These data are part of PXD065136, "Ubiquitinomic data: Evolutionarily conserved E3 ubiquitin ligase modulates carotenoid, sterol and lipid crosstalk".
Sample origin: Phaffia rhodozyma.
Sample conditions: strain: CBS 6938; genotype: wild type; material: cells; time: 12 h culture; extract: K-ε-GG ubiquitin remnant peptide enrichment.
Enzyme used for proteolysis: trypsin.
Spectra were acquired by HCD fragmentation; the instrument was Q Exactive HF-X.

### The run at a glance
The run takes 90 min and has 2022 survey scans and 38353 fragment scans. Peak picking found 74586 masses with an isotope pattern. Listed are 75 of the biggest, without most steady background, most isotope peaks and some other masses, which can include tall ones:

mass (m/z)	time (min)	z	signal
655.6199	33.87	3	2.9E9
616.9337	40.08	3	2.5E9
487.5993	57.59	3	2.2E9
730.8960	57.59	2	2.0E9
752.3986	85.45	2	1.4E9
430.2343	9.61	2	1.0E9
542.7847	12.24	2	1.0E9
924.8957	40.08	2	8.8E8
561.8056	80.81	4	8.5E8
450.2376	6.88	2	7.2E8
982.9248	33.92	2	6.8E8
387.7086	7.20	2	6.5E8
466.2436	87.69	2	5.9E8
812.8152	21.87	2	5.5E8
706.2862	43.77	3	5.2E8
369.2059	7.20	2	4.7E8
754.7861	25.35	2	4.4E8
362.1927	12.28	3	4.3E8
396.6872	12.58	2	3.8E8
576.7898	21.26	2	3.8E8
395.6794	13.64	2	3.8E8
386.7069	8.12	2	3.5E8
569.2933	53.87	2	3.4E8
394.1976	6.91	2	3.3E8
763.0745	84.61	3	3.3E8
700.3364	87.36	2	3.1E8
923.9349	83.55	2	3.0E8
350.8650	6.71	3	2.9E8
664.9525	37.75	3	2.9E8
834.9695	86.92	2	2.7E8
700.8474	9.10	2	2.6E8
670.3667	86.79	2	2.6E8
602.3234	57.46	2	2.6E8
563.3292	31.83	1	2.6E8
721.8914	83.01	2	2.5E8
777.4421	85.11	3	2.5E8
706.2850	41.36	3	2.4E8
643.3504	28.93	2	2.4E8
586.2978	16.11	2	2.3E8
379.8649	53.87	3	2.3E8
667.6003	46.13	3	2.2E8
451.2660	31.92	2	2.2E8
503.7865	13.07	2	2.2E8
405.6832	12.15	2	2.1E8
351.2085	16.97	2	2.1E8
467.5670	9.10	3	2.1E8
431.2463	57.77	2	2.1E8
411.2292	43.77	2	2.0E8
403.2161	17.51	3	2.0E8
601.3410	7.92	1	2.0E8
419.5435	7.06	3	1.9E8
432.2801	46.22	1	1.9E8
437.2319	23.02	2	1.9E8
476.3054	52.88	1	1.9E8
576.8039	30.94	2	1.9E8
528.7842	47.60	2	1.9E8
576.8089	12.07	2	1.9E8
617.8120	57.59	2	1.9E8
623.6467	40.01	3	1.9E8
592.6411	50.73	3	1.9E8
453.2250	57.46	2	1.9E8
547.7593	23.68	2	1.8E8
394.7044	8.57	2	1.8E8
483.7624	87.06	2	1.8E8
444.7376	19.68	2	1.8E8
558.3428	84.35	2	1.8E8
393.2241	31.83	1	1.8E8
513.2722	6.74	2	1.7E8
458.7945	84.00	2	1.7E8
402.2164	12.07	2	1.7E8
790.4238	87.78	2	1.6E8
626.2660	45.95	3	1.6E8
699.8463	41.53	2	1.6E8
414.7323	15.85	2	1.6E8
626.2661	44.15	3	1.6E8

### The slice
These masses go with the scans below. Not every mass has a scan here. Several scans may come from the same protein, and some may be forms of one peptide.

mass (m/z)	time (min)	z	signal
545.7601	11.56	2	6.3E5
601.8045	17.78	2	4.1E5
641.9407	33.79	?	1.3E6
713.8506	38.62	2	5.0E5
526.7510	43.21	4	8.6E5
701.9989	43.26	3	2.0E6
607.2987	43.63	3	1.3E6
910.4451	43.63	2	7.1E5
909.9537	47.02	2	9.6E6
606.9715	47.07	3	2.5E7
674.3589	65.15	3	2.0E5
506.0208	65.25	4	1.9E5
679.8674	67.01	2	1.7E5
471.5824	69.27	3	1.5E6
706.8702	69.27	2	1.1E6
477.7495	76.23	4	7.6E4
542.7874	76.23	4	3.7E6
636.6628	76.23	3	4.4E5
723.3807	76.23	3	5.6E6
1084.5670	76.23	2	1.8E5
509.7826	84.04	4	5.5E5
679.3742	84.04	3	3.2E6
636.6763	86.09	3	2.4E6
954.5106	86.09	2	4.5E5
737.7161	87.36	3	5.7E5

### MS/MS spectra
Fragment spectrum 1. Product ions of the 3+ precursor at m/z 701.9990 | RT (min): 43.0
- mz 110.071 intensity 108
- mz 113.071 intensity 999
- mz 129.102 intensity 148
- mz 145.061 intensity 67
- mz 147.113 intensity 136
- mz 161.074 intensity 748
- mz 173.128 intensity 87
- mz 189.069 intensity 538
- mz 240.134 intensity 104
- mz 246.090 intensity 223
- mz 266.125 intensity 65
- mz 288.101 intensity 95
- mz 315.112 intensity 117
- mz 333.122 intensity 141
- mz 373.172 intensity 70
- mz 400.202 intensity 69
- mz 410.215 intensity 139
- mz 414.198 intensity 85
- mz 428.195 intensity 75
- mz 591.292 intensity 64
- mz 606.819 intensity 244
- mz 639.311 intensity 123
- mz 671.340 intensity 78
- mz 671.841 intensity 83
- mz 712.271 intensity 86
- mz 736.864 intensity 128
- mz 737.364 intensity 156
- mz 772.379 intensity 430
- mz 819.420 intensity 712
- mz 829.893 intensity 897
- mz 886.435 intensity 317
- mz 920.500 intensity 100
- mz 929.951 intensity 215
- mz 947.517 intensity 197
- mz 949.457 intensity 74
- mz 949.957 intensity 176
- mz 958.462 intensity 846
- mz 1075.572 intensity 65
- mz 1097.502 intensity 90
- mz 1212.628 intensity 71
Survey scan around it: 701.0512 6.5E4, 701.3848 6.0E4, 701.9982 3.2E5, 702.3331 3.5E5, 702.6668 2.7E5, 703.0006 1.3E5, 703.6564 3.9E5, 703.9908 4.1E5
What each peak is: 110.071 is immonium H | 129.102 is y1-H2O | 145.061 is int GS | 147.113 is y1 | 161.074 is a2 | 189.069 is b2 | 246.090 is b3 | 266.125 is int HQ | 315.112 is b4-H2O | 333.122 is b4 | 373.172 is int GSID | 410.215 is y9(2+) | 428.195 is b5-H2O | 606.819 is y12(2+) | 639.311 is y19(3+) | 671.340 is y13(2+) | 671.841 is y13(2+)+i | 736.864 is y14(2+) | 737.364 is y14(2+)+i | 772.379 is y15(2+) | 819.420 is y9 | 829.893 is y16(2+) | 886.435 is y17(2+) | 929.951 is y18(2+) | 947.517 is y10 | 949.457 is y19-H2O(2+) | 949.957 is y19-NH3(2+) | 958.462 is y19(2+) | 1075.572 is y11 | 1212.628 is y12
Best match: GMGSIDAMEHQKPSASSSGVK (99%)
Protein: Inosine-5'-monophosphate dehydrogenase (A0A0F7SXB9, Phaffia rhodozyma)

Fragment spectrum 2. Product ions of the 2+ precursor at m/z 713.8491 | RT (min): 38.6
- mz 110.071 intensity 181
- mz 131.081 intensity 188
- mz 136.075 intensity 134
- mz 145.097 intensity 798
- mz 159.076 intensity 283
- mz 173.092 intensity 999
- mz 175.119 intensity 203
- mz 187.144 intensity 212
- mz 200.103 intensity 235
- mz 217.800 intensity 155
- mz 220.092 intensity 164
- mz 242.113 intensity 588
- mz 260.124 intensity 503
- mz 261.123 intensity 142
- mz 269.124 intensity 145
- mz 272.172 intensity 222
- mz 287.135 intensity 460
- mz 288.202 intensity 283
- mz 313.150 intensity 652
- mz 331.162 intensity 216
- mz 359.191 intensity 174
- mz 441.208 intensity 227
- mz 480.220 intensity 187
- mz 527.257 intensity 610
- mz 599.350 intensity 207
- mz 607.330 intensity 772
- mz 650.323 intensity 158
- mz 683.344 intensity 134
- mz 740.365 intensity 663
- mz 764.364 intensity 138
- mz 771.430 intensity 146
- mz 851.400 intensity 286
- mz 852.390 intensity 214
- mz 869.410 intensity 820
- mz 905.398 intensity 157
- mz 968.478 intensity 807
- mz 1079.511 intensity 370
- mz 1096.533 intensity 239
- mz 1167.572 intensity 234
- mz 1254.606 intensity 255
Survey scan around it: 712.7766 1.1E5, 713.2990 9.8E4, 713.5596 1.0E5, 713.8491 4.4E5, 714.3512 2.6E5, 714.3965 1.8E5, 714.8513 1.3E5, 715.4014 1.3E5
What each peak is: 110.071 is immonium H | 131.081 is int AS-CO | 145.097 is a2 | 159.076 is int AS | 173.092 is b2 | 200.103 is int AQ | 220.092 is y2 | 242.113 is b3-H2O | 260.124 is b3 | 269.124 is int SAQ-H2O | 287.135 is int SAQ | 313.150 is b4-H2O | 331.162 is b4 | 441.208 is b5-H2O | 527.257 is y5 | 683.344 is y7 | 740.365 is y8 | 851.400 is y9-H2O | 852.390 is y9-NH3 | 869.410 is y9 | 968.478 is y10 | 1079.511 is y11-NH3 | 1096.533 is y11 | 1167.572 is y12 | 1254.606 is y13
Best match: TASAQVEGGVHGLNS (99%)
Protein: Inosine-5'-monophosphate dehydrogenase (A0A0F7SXB9, Phaffia rhodozyma)

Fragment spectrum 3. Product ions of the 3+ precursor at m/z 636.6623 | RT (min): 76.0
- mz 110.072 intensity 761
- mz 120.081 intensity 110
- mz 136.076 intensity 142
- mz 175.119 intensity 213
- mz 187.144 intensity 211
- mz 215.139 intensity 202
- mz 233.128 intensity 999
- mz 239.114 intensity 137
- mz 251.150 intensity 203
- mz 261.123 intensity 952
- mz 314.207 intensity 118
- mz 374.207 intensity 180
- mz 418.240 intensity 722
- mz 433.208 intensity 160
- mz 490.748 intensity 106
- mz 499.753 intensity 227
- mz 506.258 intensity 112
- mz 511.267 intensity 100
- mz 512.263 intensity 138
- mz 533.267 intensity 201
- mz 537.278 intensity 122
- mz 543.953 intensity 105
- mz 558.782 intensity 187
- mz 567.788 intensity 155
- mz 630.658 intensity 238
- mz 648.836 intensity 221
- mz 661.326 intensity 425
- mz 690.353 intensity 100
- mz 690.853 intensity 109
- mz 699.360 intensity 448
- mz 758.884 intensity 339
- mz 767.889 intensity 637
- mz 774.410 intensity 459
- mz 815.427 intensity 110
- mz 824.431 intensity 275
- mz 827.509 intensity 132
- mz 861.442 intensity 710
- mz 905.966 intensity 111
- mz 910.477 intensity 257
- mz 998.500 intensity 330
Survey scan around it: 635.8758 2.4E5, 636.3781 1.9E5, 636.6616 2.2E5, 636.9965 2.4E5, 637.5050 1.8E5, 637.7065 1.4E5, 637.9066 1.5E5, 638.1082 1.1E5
What each peak is: 110.072 is immonium H | 136.076 is immonium Y | 175.119 is y1 | 233.128 is a2 | 239.114 is int HT | 251.150 is int LH | 261.123 is b2 | 374.207 is b3 | 418.240 is y4 | 490.748 is y9-H2O(2+) | 499.753 is y9(2+) | 511.267 is b4 | 512.263 is y14(3+) | 533.267 is y5 | 558.782 is b10-H2O(2+) | 567.788 is b10(2+) | 630.658 is prec-H2O(3+) | 648.836 is y12(2+) | 661.326 is y6 | 690.353 is y13-H2O(2+) | 690.853 is y13-NH3(2+) | 699.360 is y13(2+) | 758.884 is y14-H2O(2+) | 767.889 is y14(2+) | 774.410 is y7 | 815.427 is y15-H2O(2+) | 824.431 is y15(2+) | 861.442 is y8 | 905.966 is y16(2+) | 910.477 is b8 | 998.500 is y9
Best match: PYLHTGLQHSLQDSGVR (99%)
Protein: Inosine-5'-monophosphate dehydrogenase (A0A0F7SXB9, Phaffia rhodozyma)

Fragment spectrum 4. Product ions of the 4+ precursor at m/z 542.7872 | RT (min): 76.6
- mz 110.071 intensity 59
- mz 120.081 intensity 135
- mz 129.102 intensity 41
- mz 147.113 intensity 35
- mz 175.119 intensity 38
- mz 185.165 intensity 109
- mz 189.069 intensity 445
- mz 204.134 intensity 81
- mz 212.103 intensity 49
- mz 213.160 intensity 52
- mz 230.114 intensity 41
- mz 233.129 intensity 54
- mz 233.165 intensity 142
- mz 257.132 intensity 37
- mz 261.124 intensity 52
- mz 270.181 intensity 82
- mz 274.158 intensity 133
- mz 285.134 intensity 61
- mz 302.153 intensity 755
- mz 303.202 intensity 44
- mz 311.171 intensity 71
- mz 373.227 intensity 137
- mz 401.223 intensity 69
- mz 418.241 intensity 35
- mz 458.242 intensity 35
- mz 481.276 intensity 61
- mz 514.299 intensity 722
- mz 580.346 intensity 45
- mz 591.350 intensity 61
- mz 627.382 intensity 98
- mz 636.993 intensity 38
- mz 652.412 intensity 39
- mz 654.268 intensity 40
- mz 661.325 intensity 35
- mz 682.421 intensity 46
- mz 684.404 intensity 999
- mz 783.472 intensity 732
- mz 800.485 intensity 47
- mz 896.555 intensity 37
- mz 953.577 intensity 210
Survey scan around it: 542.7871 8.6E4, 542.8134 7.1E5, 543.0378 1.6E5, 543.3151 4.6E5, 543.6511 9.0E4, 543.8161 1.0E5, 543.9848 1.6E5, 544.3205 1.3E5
Relative to scan 3, this peptide measures about 260.15 Da heavier. The two peak together, so the shorter may have broken off the longer in the ion source. Recurring here: that scan's y1, y4 and y6.
What each peak is: 110.071 is immonium H | 120.081 is immonium F | 175.119 is y1 | 233.165 is a2 | 418.241 is y4 | 661.325 is y6
Best match: FIPYLHTGLQHSLQDSGVR (60%)
Protein: Inosine-5'-monophosphate dehydrogenase (A0A0F7SXB9, Phaffia rhodozyma), if the peptide is right
Likely co-fragmented peptide: MGIVGLPNVGK, charge 2, m/z 542.81; its peaks: 147.113 is y1 | 189.069 is b2 | 204.134 is y2 | 302.153 is b3 | 303.202 is y3 | 401.223 is b4 | 458.242 is b5 | 514.299 is y5 | 627.382 is y6 | 684.404 is y7 | 783.472 is y8 | 896.555 is y9 | 953.577 is y10

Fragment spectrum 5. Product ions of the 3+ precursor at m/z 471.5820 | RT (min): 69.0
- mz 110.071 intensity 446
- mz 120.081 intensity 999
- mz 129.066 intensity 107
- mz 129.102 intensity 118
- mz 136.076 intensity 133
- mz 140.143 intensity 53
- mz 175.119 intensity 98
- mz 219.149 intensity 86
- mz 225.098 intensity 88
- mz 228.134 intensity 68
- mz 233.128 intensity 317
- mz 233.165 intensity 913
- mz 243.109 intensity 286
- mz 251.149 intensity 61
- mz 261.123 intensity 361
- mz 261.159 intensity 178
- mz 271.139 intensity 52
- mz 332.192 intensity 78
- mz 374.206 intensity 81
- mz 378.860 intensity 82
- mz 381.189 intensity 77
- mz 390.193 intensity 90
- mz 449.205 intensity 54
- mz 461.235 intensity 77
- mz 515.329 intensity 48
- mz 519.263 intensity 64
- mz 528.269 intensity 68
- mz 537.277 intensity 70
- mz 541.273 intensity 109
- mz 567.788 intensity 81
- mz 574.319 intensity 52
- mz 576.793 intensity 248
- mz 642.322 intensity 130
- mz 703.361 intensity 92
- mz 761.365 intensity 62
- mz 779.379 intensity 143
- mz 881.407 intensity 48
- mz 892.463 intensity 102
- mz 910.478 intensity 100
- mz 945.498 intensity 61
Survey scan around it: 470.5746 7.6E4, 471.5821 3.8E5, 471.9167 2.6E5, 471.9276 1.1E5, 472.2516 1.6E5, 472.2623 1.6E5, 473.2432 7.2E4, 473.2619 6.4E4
What each peak is: 110.071 is immonium H | 120.081 is immonium F | 136.076 is immonium Y | 225.098 is y2-H2O | 233.128 is int PY-CO | 233.165 is a2 | 243.109 is y2 | 251.149 is int LH | 261.123 is int PY | 261.159 is b2 | 271.139 is y5(2+) | 374.206 is int IPY | 381.189 is y7-H2O(2+) | 390.193 is y7(2+) | 519.263 is y9-H2O(2+) | 528.269 is y9(2+) | 541.273 is y5 | 567.788 is y10-H2O(2+) | 576.793 is y10(2+) | 642.322 is y6 | 761.365 is y7-H2O | 779.379 is y7 | 892.463 is y8
Best match: FIPYLHTGLQHS (99%)
Protein: Inosine-5'-monophosphate dehydrogenase (A0A0F7SXB9, Phaffia rhodozyma)

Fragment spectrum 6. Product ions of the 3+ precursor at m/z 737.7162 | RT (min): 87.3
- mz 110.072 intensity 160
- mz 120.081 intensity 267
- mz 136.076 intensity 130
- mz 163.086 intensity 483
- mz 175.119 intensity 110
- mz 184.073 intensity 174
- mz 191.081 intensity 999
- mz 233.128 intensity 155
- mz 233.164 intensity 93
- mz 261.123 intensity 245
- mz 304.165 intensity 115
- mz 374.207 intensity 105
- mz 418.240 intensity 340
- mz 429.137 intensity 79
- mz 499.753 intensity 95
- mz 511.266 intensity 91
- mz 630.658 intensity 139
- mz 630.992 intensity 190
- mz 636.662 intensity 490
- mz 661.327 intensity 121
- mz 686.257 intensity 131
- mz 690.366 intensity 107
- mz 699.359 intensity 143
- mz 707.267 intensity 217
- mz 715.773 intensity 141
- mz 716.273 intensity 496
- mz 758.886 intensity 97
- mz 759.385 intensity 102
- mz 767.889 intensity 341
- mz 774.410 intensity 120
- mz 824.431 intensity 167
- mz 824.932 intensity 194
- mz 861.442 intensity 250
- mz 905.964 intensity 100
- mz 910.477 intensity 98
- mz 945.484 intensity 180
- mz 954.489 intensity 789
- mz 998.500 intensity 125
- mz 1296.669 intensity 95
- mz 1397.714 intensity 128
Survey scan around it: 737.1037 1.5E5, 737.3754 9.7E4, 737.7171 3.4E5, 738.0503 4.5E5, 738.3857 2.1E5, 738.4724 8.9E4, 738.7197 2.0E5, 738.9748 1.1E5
Against scan 3, this peptide measures about 303.16 Da heavier. The peaks in common include that scan's y7, y8, y9, y9(2+), y13(2+), y14(2+), y15(2+) and y16(2+).
What each peak is: 110.072 is immonium H | 120.081 is immonium F | 136.076 is immonium Y | 163.086 is a1 | 175.119 is y1 | 191.081 is b1 | 233.128 is int PY-CO | 261.123 is int PY | 304.165 is b2 | 374.207 is int IPY | 418.240 is y4 | 499.753 is y9(2+) | 511.266 is int PYLH | 636.662 is y17(3+) | 661.327 is y6 | 699.359 is y13(2+) | 758.886 is y14-H2O(2+) | 759.385 is y14-H2O(2+)+i | 767.889 is y14(2+) | 774.410 is y7 | 824.431 is y15(2+) | 824.932 is y15(2+)+i | 861.442 is y8 | 905.964 is y16(2+) | 945.484 is y17-H2O(2+) | 954.489 is y17(2+) | 998.500 is y9 | 1296.669 is y12 | 1397.714 is y13
Best match: [Carbamyl]-FIPYLHTGLQHSLQDSGVR (85%)
Protein: Inosine-5'-monophosphate dehydrogenase (A0A0F7SXB9, Phaffia rhodozyma)

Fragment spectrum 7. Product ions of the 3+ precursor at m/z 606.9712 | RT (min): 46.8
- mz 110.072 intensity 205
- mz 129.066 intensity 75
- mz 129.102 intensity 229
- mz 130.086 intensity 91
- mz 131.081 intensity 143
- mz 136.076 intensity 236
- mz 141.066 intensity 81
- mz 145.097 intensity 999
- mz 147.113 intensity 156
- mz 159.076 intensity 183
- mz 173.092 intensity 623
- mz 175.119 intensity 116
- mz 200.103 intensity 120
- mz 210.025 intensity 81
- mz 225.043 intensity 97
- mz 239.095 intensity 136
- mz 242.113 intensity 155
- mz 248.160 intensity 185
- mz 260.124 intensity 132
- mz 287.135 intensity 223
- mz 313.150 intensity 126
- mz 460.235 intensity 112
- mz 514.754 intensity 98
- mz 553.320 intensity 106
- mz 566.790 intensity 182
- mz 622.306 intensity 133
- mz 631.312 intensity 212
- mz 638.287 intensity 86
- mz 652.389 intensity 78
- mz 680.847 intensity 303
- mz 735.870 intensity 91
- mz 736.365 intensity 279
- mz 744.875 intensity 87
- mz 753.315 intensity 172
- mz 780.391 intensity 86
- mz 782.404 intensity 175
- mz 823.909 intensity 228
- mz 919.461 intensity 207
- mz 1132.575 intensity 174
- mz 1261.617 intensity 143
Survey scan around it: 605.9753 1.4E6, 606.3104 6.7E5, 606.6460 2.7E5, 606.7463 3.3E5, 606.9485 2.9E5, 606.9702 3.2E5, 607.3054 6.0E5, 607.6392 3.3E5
Against scan 2, this peptide measures about 392.21 Da heavier. Shared peaks include scan 2's b2 and b3. Shifted by that mass: that scan's y5 to 919.461 (y8 here), y8 to 1132.575 (y11 here), y9 to 1261.617 (y12 here).
What each peak is: 110.072 is immonium H | 129.102 is y1-H2O | 130.086 is y1-NH3 | 131.081 is int AS-CO | 136.076 is immonium Y | 141.066 is int AS-H2O | 145.097 is a2 | 147.113 is y1 | 159.076 is int AS | 173.092 is b2 | 200.103 is int AQ | 242.113 is b3-H2O | 248.160 is y2 | 260.124 is b3 | 287.135 is int SAQ | 313.150 is b4-H2O | 460.235 is y8(2+) | 566.790 is y11(2+) | 622.306 is y12-H2O(2+) | 631.312 is y12(2+) | 680.847 is y13(2+) | 735.870 is y14-H2O(2+) | 736.365 is y14-NH3(2+) | 744.875 is y14(2+) | 780.391 is y15(2+) | 782.404 is y7 | 823.909 is y16(2+) | 919.461 is y8 | 1132.575 is y11 | 1261.617 is y12
Best match: TASAQVEGGVHGLNSYTK (99%)
Protein: Inosine-5'-monophosphate dehydrogenase (A0A0F7SXB9, Phaffia rhodozyma)

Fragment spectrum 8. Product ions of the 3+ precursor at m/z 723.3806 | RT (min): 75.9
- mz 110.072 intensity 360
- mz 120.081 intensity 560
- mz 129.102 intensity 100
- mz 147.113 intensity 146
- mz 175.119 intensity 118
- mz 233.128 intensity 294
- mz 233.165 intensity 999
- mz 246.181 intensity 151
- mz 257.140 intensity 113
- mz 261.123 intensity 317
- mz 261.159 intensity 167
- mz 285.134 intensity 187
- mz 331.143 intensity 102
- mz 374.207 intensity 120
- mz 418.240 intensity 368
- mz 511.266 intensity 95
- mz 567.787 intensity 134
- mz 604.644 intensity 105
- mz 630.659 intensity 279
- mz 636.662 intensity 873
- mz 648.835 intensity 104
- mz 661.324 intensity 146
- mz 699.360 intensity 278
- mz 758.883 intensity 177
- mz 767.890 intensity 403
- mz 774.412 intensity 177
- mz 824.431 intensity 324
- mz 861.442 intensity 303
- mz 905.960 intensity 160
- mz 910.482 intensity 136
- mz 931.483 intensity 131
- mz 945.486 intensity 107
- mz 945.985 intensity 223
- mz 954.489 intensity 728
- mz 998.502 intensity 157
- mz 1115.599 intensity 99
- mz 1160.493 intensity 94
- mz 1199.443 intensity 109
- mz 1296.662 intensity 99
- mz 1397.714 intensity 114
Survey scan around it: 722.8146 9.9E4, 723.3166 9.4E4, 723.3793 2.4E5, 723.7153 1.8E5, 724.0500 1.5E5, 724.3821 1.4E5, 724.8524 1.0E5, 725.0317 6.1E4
Compared with scan 6, this peptide measures about 43.01 Da lighter. Shared peaks include scan 6's y12, y13, y13(2+), y14(2+), y15(2+), y16(2+), y17(2+) and y17(3+). Shifted by that mass: scan 6's b2 to 261.159.
What each peak is: 110.072 is immonium H | 120.081 is immonium F | 175.119 is y1 | 233.128 is int PY-CO | 233.165 is a2 | 261.123 is int PY | 261.159 is b2 | 374.207 is int IPY | 418.240 is y4 | 511.266 is int PYLH | 636.662 is y17(3+) | 648.835 is y12(2+) | 661.324 is y6 | 699.360 is y13(2+) | 758.883 is y14-H2O(2+) | 767.890 is y14(2+) | 774.412 is y7 | 824.431 is y15(2+) | 861.442 is y8 | 905.960 is y16(2+) | 945.486 is y17-H2O(2+) | 945.985 is y17-H2O(2+)+i | 954.489 is y17(2+) | 998.502 is y9 | 1296.662 is y12 | 1397.714 is y13
Best match: FIPYLHTGLQHSLQDSGVR (99%)
Protein: Inosine-5'-monophosphate dehydrogenase (A0A0F7SXB9, Phaffia rhodozyma)

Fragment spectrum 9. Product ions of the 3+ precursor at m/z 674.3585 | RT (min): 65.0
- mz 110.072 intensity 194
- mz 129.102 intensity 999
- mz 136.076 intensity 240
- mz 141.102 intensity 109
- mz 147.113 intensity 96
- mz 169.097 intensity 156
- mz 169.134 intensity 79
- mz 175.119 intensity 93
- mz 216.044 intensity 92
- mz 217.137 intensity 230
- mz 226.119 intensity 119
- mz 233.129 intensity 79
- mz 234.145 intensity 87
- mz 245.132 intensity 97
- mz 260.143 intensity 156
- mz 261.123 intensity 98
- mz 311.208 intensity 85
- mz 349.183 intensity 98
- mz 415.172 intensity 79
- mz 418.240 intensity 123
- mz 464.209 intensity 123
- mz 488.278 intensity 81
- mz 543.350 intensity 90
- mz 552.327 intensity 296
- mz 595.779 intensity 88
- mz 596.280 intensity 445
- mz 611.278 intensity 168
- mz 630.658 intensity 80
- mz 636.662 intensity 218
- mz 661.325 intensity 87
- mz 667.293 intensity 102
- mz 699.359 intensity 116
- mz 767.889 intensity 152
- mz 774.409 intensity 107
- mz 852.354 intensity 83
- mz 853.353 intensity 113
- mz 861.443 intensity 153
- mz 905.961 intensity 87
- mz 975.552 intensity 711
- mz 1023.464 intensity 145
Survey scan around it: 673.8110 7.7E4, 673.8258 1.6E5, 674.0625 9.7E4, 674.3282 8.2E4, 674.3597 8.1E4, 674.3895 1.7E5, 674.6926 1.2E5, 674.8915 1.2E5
Against scan 3, the neutral mass is about 113.09 Da heavier. The peaks in common include that scan's y1, y4, y6, y7, y8, y13(2+), y14(2+) and y16(2+).
What each peak is: 110.072 is immonium H | 136.076 is immonium Y | 175.119 is y1 | 418.240 is y4 | 636.662 is y17(3+) | 661.325 is y6 | 699.359 is y13(2+) | 767.889 is y14(2+) | 774.409 is y7 | 861.443 is y8 | 905.961 is y16(2+)
Best match: IPYLHTGLQHSLQDSGVR (90%)
Protein: Inosine-5'-monophosphate dehydrogenase (A0A0F7SXB9, Phaffia rhodozyma)

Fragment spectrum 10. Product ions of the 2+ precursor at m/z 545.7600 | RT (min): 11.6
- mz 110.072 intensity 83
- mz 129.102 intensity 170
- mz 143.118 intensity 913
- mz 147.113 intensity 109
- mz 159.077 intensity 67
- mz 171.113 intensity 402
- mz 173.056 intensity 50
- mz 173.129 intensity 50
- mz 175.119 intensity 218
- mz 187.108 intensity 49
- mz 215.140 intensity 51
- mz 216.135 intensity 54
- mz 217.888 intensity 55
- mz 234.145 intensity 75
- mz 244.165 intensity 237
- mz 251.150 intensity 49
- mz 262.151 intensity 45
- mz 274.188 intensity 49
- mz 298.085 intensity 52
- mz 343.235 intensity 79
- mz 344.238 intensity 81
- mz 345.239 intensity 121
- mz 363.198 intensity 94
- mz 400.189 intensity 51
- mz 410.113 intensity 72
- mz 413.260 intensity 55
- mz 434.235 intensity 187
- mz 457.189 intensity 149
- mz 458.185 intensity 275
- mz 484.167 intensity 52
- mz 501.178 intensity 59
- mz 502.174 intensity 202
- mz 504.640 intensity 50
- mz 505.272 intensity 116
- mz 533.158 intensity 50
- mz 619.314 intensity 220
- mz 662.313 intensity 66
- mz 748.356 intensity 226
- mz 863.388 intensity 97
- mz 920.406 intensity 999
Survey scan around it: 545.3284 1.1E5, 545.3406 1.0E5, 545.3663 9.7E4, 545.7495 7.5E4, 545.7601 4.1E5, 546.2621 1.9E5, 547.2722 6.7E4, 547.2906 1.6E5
What each peak is: 143.118 is a2 | 171.113 is b2 | 173.056 is int GD | 175.119 is y1 | 262.151 is y2 | 363.198 is y3 | 434.235 is y4 | 505.272 is y5 | 619.314 is y6 | 748.356 is y7 | 863.388 is y8 | 920.406 is y9
Best match: AVGDENAATSR (99%)
Protein: Inosine-5'-monophosphate dehydrogenase (A0A0F7SXB9, Phaffia rhodozyma)

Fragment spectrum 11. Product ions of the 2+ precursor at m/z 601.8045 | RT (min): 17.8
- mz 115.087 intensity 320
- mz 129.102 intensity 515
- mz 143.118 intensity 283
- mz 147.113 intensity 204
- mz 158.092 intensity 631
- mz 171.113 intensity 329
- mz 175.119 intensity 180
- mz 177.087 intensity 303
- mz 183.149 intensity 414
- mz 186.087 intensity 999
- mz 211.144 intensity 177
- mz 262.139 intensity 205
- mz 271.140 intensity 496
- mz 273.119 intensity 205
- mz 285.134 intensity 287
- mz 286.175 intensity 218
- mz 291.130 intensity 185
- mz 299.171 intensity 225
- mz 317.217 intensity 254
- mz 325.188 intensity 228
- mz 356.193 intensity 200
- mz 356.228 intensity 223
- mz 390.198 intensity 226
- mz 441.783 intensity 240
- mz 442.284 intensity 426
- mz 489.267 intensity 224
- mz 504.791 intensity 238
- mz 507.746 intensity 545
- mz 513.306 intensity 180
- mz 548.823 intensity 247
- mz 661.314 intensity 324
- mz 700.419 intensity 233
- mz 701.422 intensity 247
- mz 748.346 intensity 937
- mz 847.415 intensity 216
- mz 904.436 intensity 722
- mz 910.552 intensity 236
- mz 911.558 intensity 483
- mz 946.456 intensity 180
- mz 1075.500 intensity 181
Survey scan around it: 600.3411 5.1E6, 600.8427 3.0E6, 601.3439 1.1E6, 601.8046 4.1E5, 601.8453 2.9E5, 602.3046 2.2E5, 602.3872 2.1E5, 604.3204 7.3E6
What each peak is: 129.102 is y1-H2O | 143.118 is a2 | 147.113 is y1 | 171.113 is b2 | 262.139 is y2 | 299.171 is b3 | 356.193 is b4 | 390.198 is y3 | 489.267 is y4 | 507.746 is y10-H2O(2+) | 661.314 is y6 | 748.346 is y7 | 847.415 is y8 | 904.436 is y9
Best match: VAQGVSGDVQDK (99%)
Protein: Inosine-5'-monophosphate dehydrogenase (A0A0F7SXB9, Phaffia rhodozyma)

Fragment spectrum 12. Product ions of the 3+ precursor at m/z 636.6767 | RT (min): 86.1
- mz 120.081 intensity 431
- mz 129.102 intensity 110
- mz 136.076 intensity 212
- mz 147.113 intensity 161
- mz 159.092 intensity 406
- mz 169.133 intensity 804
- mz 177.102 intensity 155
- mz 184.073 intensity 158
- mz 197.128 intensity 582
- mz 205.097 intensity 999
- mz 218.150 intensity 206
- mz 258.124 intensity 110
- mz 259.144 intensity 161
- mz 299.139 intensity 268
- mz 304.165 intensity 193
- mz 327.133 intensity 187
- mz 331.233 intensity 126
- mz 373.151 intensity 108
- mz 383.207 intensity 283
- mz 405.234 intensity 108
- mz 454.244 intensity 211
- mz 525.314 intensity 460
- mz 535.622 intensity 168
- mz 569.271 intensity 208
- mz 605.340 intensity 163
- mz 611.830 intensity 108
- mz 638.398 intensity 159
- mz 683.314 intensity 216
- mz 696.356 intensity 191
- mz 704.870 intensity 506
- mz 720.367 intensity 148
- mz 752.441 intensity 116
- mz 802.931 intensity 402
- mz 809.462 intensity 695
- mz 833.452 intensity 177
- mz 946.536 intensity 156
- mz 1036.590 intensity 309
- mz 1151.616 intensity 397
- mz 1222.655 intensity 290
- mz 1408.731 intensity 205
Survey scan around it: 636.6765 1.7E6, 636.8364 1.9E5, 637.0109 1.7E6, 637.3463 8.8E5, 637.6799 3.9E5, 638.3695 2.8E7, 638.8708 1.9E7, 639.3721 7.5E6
What each peak is: 120.081 is immonium F | 129.102 is y1-H2O | 147.113 is y1 | 159.092 is immonium W | 169.133 is int VP-CO | 177.102 is a2 | 197.128 is int VP | 205.097 is b2 | 218.150 is y2 | 258.124 is int WA | 304.165 is b3 | 331.233 is y3 | 373.151 is int WAD | 383.207 is b4-H2O | 405.234 is y8(2+) | 454.244 is int PVWA | 525.314 is y5 | 535.622 is y16(3+) | 569.271 is int PVWAD | 611.830 is y13(2+) | 638.398 is y6 | 696.356 is y14-NH3(2+) | 704.870 is y14(2+) | 752.441 is y7 | 802.931 is y16(2+) | 809.462 is y8 | 1036.590 is y11 | 1151.616 is y12 | 1222.655 is y13 | 1408.731 is y14
Best match: FGVPVWADGGIGNIGHIAK (99%)
Protein: Inosine-5'-monophosphate dehydrogenase (A0A0F7SXB9, Phaffia rhodozyma)

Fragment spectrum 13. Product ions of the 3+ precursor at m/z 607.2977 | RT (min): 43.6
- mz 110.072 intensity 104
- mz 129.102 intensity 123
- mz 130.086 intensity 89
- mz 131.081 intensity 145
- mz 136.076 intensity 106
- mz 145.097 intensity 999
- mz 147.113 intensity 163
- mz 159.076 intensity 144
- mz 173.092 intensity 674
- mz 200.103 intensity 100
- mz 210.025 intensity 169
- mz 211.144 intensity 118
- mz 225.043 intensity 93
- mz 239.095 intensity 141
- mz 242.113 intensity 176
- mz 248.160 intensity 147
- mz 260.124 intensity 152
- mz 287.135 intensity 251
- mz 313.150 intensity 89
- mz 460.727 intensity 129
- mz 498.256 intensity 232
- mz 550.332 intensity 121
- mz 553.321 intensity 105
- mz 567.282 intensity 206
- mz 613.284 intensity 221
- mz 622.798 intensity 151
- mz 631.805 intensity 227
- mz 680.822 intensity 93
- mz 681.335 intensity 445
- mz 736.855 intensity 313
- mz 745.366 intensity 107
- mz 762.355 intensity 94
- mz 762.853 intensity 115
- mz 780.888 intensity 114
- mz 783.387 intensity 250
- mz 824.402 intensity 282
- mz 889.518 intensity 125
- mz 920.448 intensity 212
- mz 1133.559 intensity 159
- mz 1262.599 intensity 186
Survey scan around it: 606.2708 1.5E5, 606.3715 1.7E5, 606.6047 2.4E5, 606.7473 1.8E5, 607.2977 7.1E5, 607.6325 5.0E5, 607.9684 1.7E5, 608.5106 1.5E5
Against scan 7, the neutral mass is about 0.98 Da heavier. The peaks in common include scan 7's b2, b3, y1 and y2. Shifted by that mass, divided by the ion's charge: scan 7's y7 to 783.387, y8 to 920.448, y8(2+) to 460.727, y11 to 1133.559, y11(2+) to 567.282.
What each peak is: 110.072 is immonium H | 129.102 is y1-H2O | 130.086 is y1-NH3 | 131.081 is int AS-CO | 136.076 is immonium Y | 145.097 is a2 | 147.113 is y1 | 159.076 is int AS | 173.092 is b2 | 200.103 is int AQ | 242.113 is b3-H2O | 248.160 is y2 | 260.124 is b3 | 287.135 is int SAQ | 313.150 is b4-H2O | 460.727 is y8(2+) | 498.256 is y4 | 567.282 is y11(2+) | 613.284 is y5 | 622.798 is y12-H2O(2+) | 631.805 is y12(2+) | 681.335 is y13(2+) | 736.855 is y14-NH3(2+) | 745.366 is y14(2+) | 780.888 is y15(2+) | 783.387 is y7 | 824.402 is y16(2+) | 920.448 is y8 | 1133.559 is y11 | 1262.599 is y12
Best match: TASAQVEGGVHGLN[Deamidated]SYTK (99%)
Protein: Inosine-5'-monophosphate dehydrogenase (A0A0F7SXB9, Phaffia rhodozyma)

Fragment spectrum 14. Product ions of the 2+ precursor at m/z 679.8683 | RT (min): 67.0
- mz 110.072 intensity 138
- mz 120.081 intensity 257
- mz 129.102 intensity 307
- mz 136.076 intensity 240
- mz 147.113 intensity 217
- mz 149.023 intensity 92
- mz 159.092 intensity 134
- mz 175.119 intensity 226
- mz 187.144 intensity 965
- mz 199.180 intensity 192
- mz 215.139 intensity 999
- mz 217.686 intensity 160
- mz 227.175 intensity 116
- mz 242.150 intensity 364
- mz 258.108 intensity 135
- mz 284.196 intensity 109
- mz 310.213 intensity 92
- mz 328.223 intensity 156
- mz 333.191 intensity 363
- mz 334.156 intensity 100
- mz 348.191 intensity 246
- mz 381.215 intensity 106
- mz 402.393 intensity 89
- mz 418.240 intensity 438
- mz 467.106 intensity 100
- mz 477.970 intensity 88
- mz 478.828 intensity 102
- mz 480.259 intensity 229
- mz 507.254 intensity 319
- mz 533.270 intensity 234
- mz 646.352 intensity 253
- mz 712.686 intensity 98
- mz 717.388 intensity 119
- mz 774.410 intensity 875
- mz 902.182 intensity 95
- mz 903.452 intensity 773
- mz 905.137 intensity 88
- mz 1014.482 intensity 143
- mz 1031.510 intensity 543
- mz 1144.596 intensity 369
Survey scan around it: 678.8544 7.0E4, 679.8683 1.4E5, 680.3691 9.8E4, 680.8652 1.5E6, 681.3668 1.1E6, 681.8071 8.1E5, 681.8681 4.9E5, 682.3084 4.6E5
What each peak is: 175.119 is y1 | 187.144 is a2 | 199.180 is int LL-CO | 215.139 is b2 | 227.175 is int LL | 242.150 is int LQ | 258.108 is int QE | 310.213 is b3-H2O | 328.223 is b3 | 418.240 is y4 | 507.254 is y10-H2O(2+) | 533.270 is y5 | 646.352 is y6 | 717.388 is y7 | 774.410 is y8 | 903.452 is y9 | 1014.482 is y10-NH3 | 1031.510 is y10 | 1144.596 is y11
Best match: TLLQEGALDGSVR (99%)
Protein: Inosine-5'-monophosphate dehydrogenase (A0A0F7SXB9, Phaffia rhodozyma)

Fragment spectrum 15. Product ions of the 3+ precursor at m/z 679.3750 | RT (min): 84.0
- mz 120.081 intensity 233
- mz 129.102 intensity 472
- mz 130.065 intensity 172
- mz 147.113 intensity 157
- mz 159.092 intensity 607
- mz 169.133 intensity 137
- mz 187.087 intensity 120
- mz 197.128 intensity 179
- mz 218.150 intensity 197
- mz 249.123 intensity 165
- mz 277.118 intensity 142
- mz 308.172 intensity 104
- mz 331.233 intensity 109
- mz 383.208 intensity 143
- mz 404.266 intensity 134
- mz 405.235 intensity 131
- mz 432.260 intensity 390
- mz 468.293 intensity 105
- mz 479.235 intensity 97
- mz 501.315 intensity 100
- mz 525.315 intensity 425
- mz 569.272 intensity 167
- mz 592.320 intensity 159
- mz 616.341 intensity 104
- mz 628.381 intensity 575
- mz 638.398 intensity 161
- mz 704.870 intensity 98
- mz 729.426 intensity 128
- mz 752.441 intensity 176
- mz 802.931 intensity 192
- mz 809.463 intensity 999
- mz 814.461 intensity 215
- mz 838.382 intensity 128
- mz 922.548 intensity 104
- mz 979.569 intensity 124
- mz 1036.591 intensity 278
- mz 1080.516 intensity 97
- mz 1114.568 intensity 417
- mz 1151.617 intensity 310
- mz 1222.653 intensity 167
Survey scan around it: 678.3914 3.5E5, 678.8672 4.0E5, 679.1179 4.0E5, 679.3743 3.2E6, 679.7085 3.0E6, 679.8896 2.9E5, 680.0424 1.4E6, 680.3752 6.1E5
Relative to scan 12, this peptide measures about 128.09 Da heavier. The peaks in common include that scan's y7, y8, y8(2+), y11, y12, y13, y14(2+) and y16(2+). Moved by the same mass: scan 12's b3 to 432.260 (b4 here).
What each peak is: 120.081 is immonium F | 129.102 is y1-H2O | 147.113 is y1 | 159.092 is immonium W | 169.133 is int VP-CO | 197.128 is int VP | 218.150 is y2 | 308.172 is int IGH | 331.233 is y3 | 383.208 is int PVW | 404.266 is a4 | 405.235 is y8(2+) | 432.260 is b4 | 468.293 is y4 | 525.315 is y5 | 569.272 is int PVWAD | 628.381 is b6 | 638.398 is y6 | 704.870 is y14(2+) | 752.441 is y7 | 802.931 is y16(2+) | 809.463 is y8 | 814.461 is b7 | 922.548 is y9 | 979.569 is y10 | 1036.591 is y11 | 1114.568 is b11 | 1151.617 is y12 | 1222.653 is y13
Best match: KFGVPVWADGGIGNIGHIAK (99%)
Protein: Inosine-5'-monophosphate dehydrogenase (A0A0F7SXB9, Phaffia rhodozyma)

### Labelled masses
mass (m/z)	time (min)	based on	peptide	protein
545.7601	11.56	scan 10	AVGDENAATSR	Inosine-5'-monophosphate dehydrogenase (A0A0F7SXB9)
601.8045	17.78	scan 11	VAQGVSGDVQDK	Inosine-5'-monophosphate dehydrogenase (A0A0F7SXB9)
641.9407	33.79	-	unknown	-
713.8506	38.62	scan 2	TASAQVEGGVHGLNS	Inosine-5'-monophosphate dehydrogenase (A0A0F7SXB9)
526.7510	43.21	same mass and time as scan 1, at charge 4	GMGSIDAMEHQKPSASSSGVK	Inosine-5'-monophosphate dehydrogenase (A0A0F7SXB9)
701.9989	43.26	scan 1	GMGSIDAMEHQKPSASSSGVK	Inosine-5'-monophosphate dehydrogenase (A0A0F7SXB9)
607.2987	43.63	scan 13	TASAQVEGGVHGLN[Deamidated]SYTK	Inosine-5'-monophosphate dehydrogenase (A0A0F7SXB9)
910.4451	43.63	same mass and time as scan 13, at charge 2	TASAQVEGGVHGLN[Deamidated]SYTK	Inosine-5'-monophosphate dehydrogenase (A0A0F7SXB9)
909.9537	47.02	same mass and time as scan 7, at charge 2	TASAQVEGGVHGLNSYTK	Inosine-5'-monophosphate dehydrogenase (A0A0F7SXB9)
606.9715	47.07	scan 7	TASAQVEGGVHGLNSYTK	Inosine-5'-monophosphate dehydrogenase (A0A0F7SXB9)
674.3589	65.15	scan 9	IPYLHTGLQHSLQDSGVR	Inosine-5'-monophosphate dehydrogenase (A0A0F7SXB9)
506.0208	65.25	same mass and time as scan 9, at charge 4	IPYLHTGLQHSLQDSGVR	Inosine-5'-monophosphate dehydrogenase (A0A0F7SXB9)
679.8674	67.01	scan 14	TLLQEGALDGSVR	Inosine-5'-monophosphate dehydrogenase (A0A0F7SXB9)
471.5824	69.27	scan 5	FIPYLHTGLQHS	Inosine-5'-monophosphate dehydrogenase (A0A0F7SXB9)
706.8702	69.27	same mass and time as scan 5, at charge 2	FIPYLHTGLQHS	Inosine-5'-monophosphate dehydrogenase (A0A0F7SXB9)
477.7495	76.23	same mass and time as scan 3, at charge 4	PYLHTGLQHSLQDSGVR	Inosine-5'-monophosphate dehydrogenase (A0A0F7SXB9)
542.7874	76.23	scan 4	FIPYLHTGLQHSLQDSGVR (uncertain)	Inosine-5'-monophosphate dehydrogenase (A0A0F7SXB9), if the peptide is right
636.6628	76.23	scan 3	PYLHTGLQHSLQDSGVR	Inosine-5'-monophosphate dehydrogenase (A0A0F7SXB9)
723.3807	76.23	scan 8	FIPYLHTGLQHSLQDSGVR	Inosine-5'-monophosphate dehydrogenase (A0A0F7SXB9)
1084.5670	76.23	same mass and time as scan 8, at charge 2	FIPYLHTGLQHSLQDSGVR	Inosine-5'-monophosphate dehydrogenase (A0A0F7SXB9)
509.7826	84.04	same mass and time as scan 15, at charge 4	KFGVPVWADGGIGNIGHIAK	Inosine-5'-monophosphate dehydrogenase (A0A0F7SXB9)
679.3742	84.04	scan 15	KFGVPVWADGGIGNIGHIAK	Inosine-5'-monophosphate dehydrogenase (A0A0F7SXB9)
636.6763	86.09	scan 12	FGVPVWADGGIGNIGHIAK	Inosine-5'-monophosphate dehydrogenase (A0A0F7SXB9)
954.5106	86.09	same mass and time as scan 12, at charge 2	FGVPVWADGGIGNIGHIAK	Inosine-5'-monophosphate dehydrogenase (A0A0F7SXB9)
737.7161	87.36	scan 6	[Carbamyl]-FIPYLHTGLQHSLQDSGVR	Inosine-5'-monophosphate dehydrogenase (A0A0F7SXB9)

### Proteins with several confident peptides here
- Scans 1, 2, 3, 5, 6, 7, 8, 9, 10, 11, 12, 13, 14 and 15: 12 peptides of Inosine-5'-monophosphate dehydrogenase (A0A0F7SXB9, Phaffia rhodozyma). These scans cover residues 360-379, 417-448, 458-469, 475-493, 496-508 and 513-530 of its 534 residues. Scan 4 may belong here too.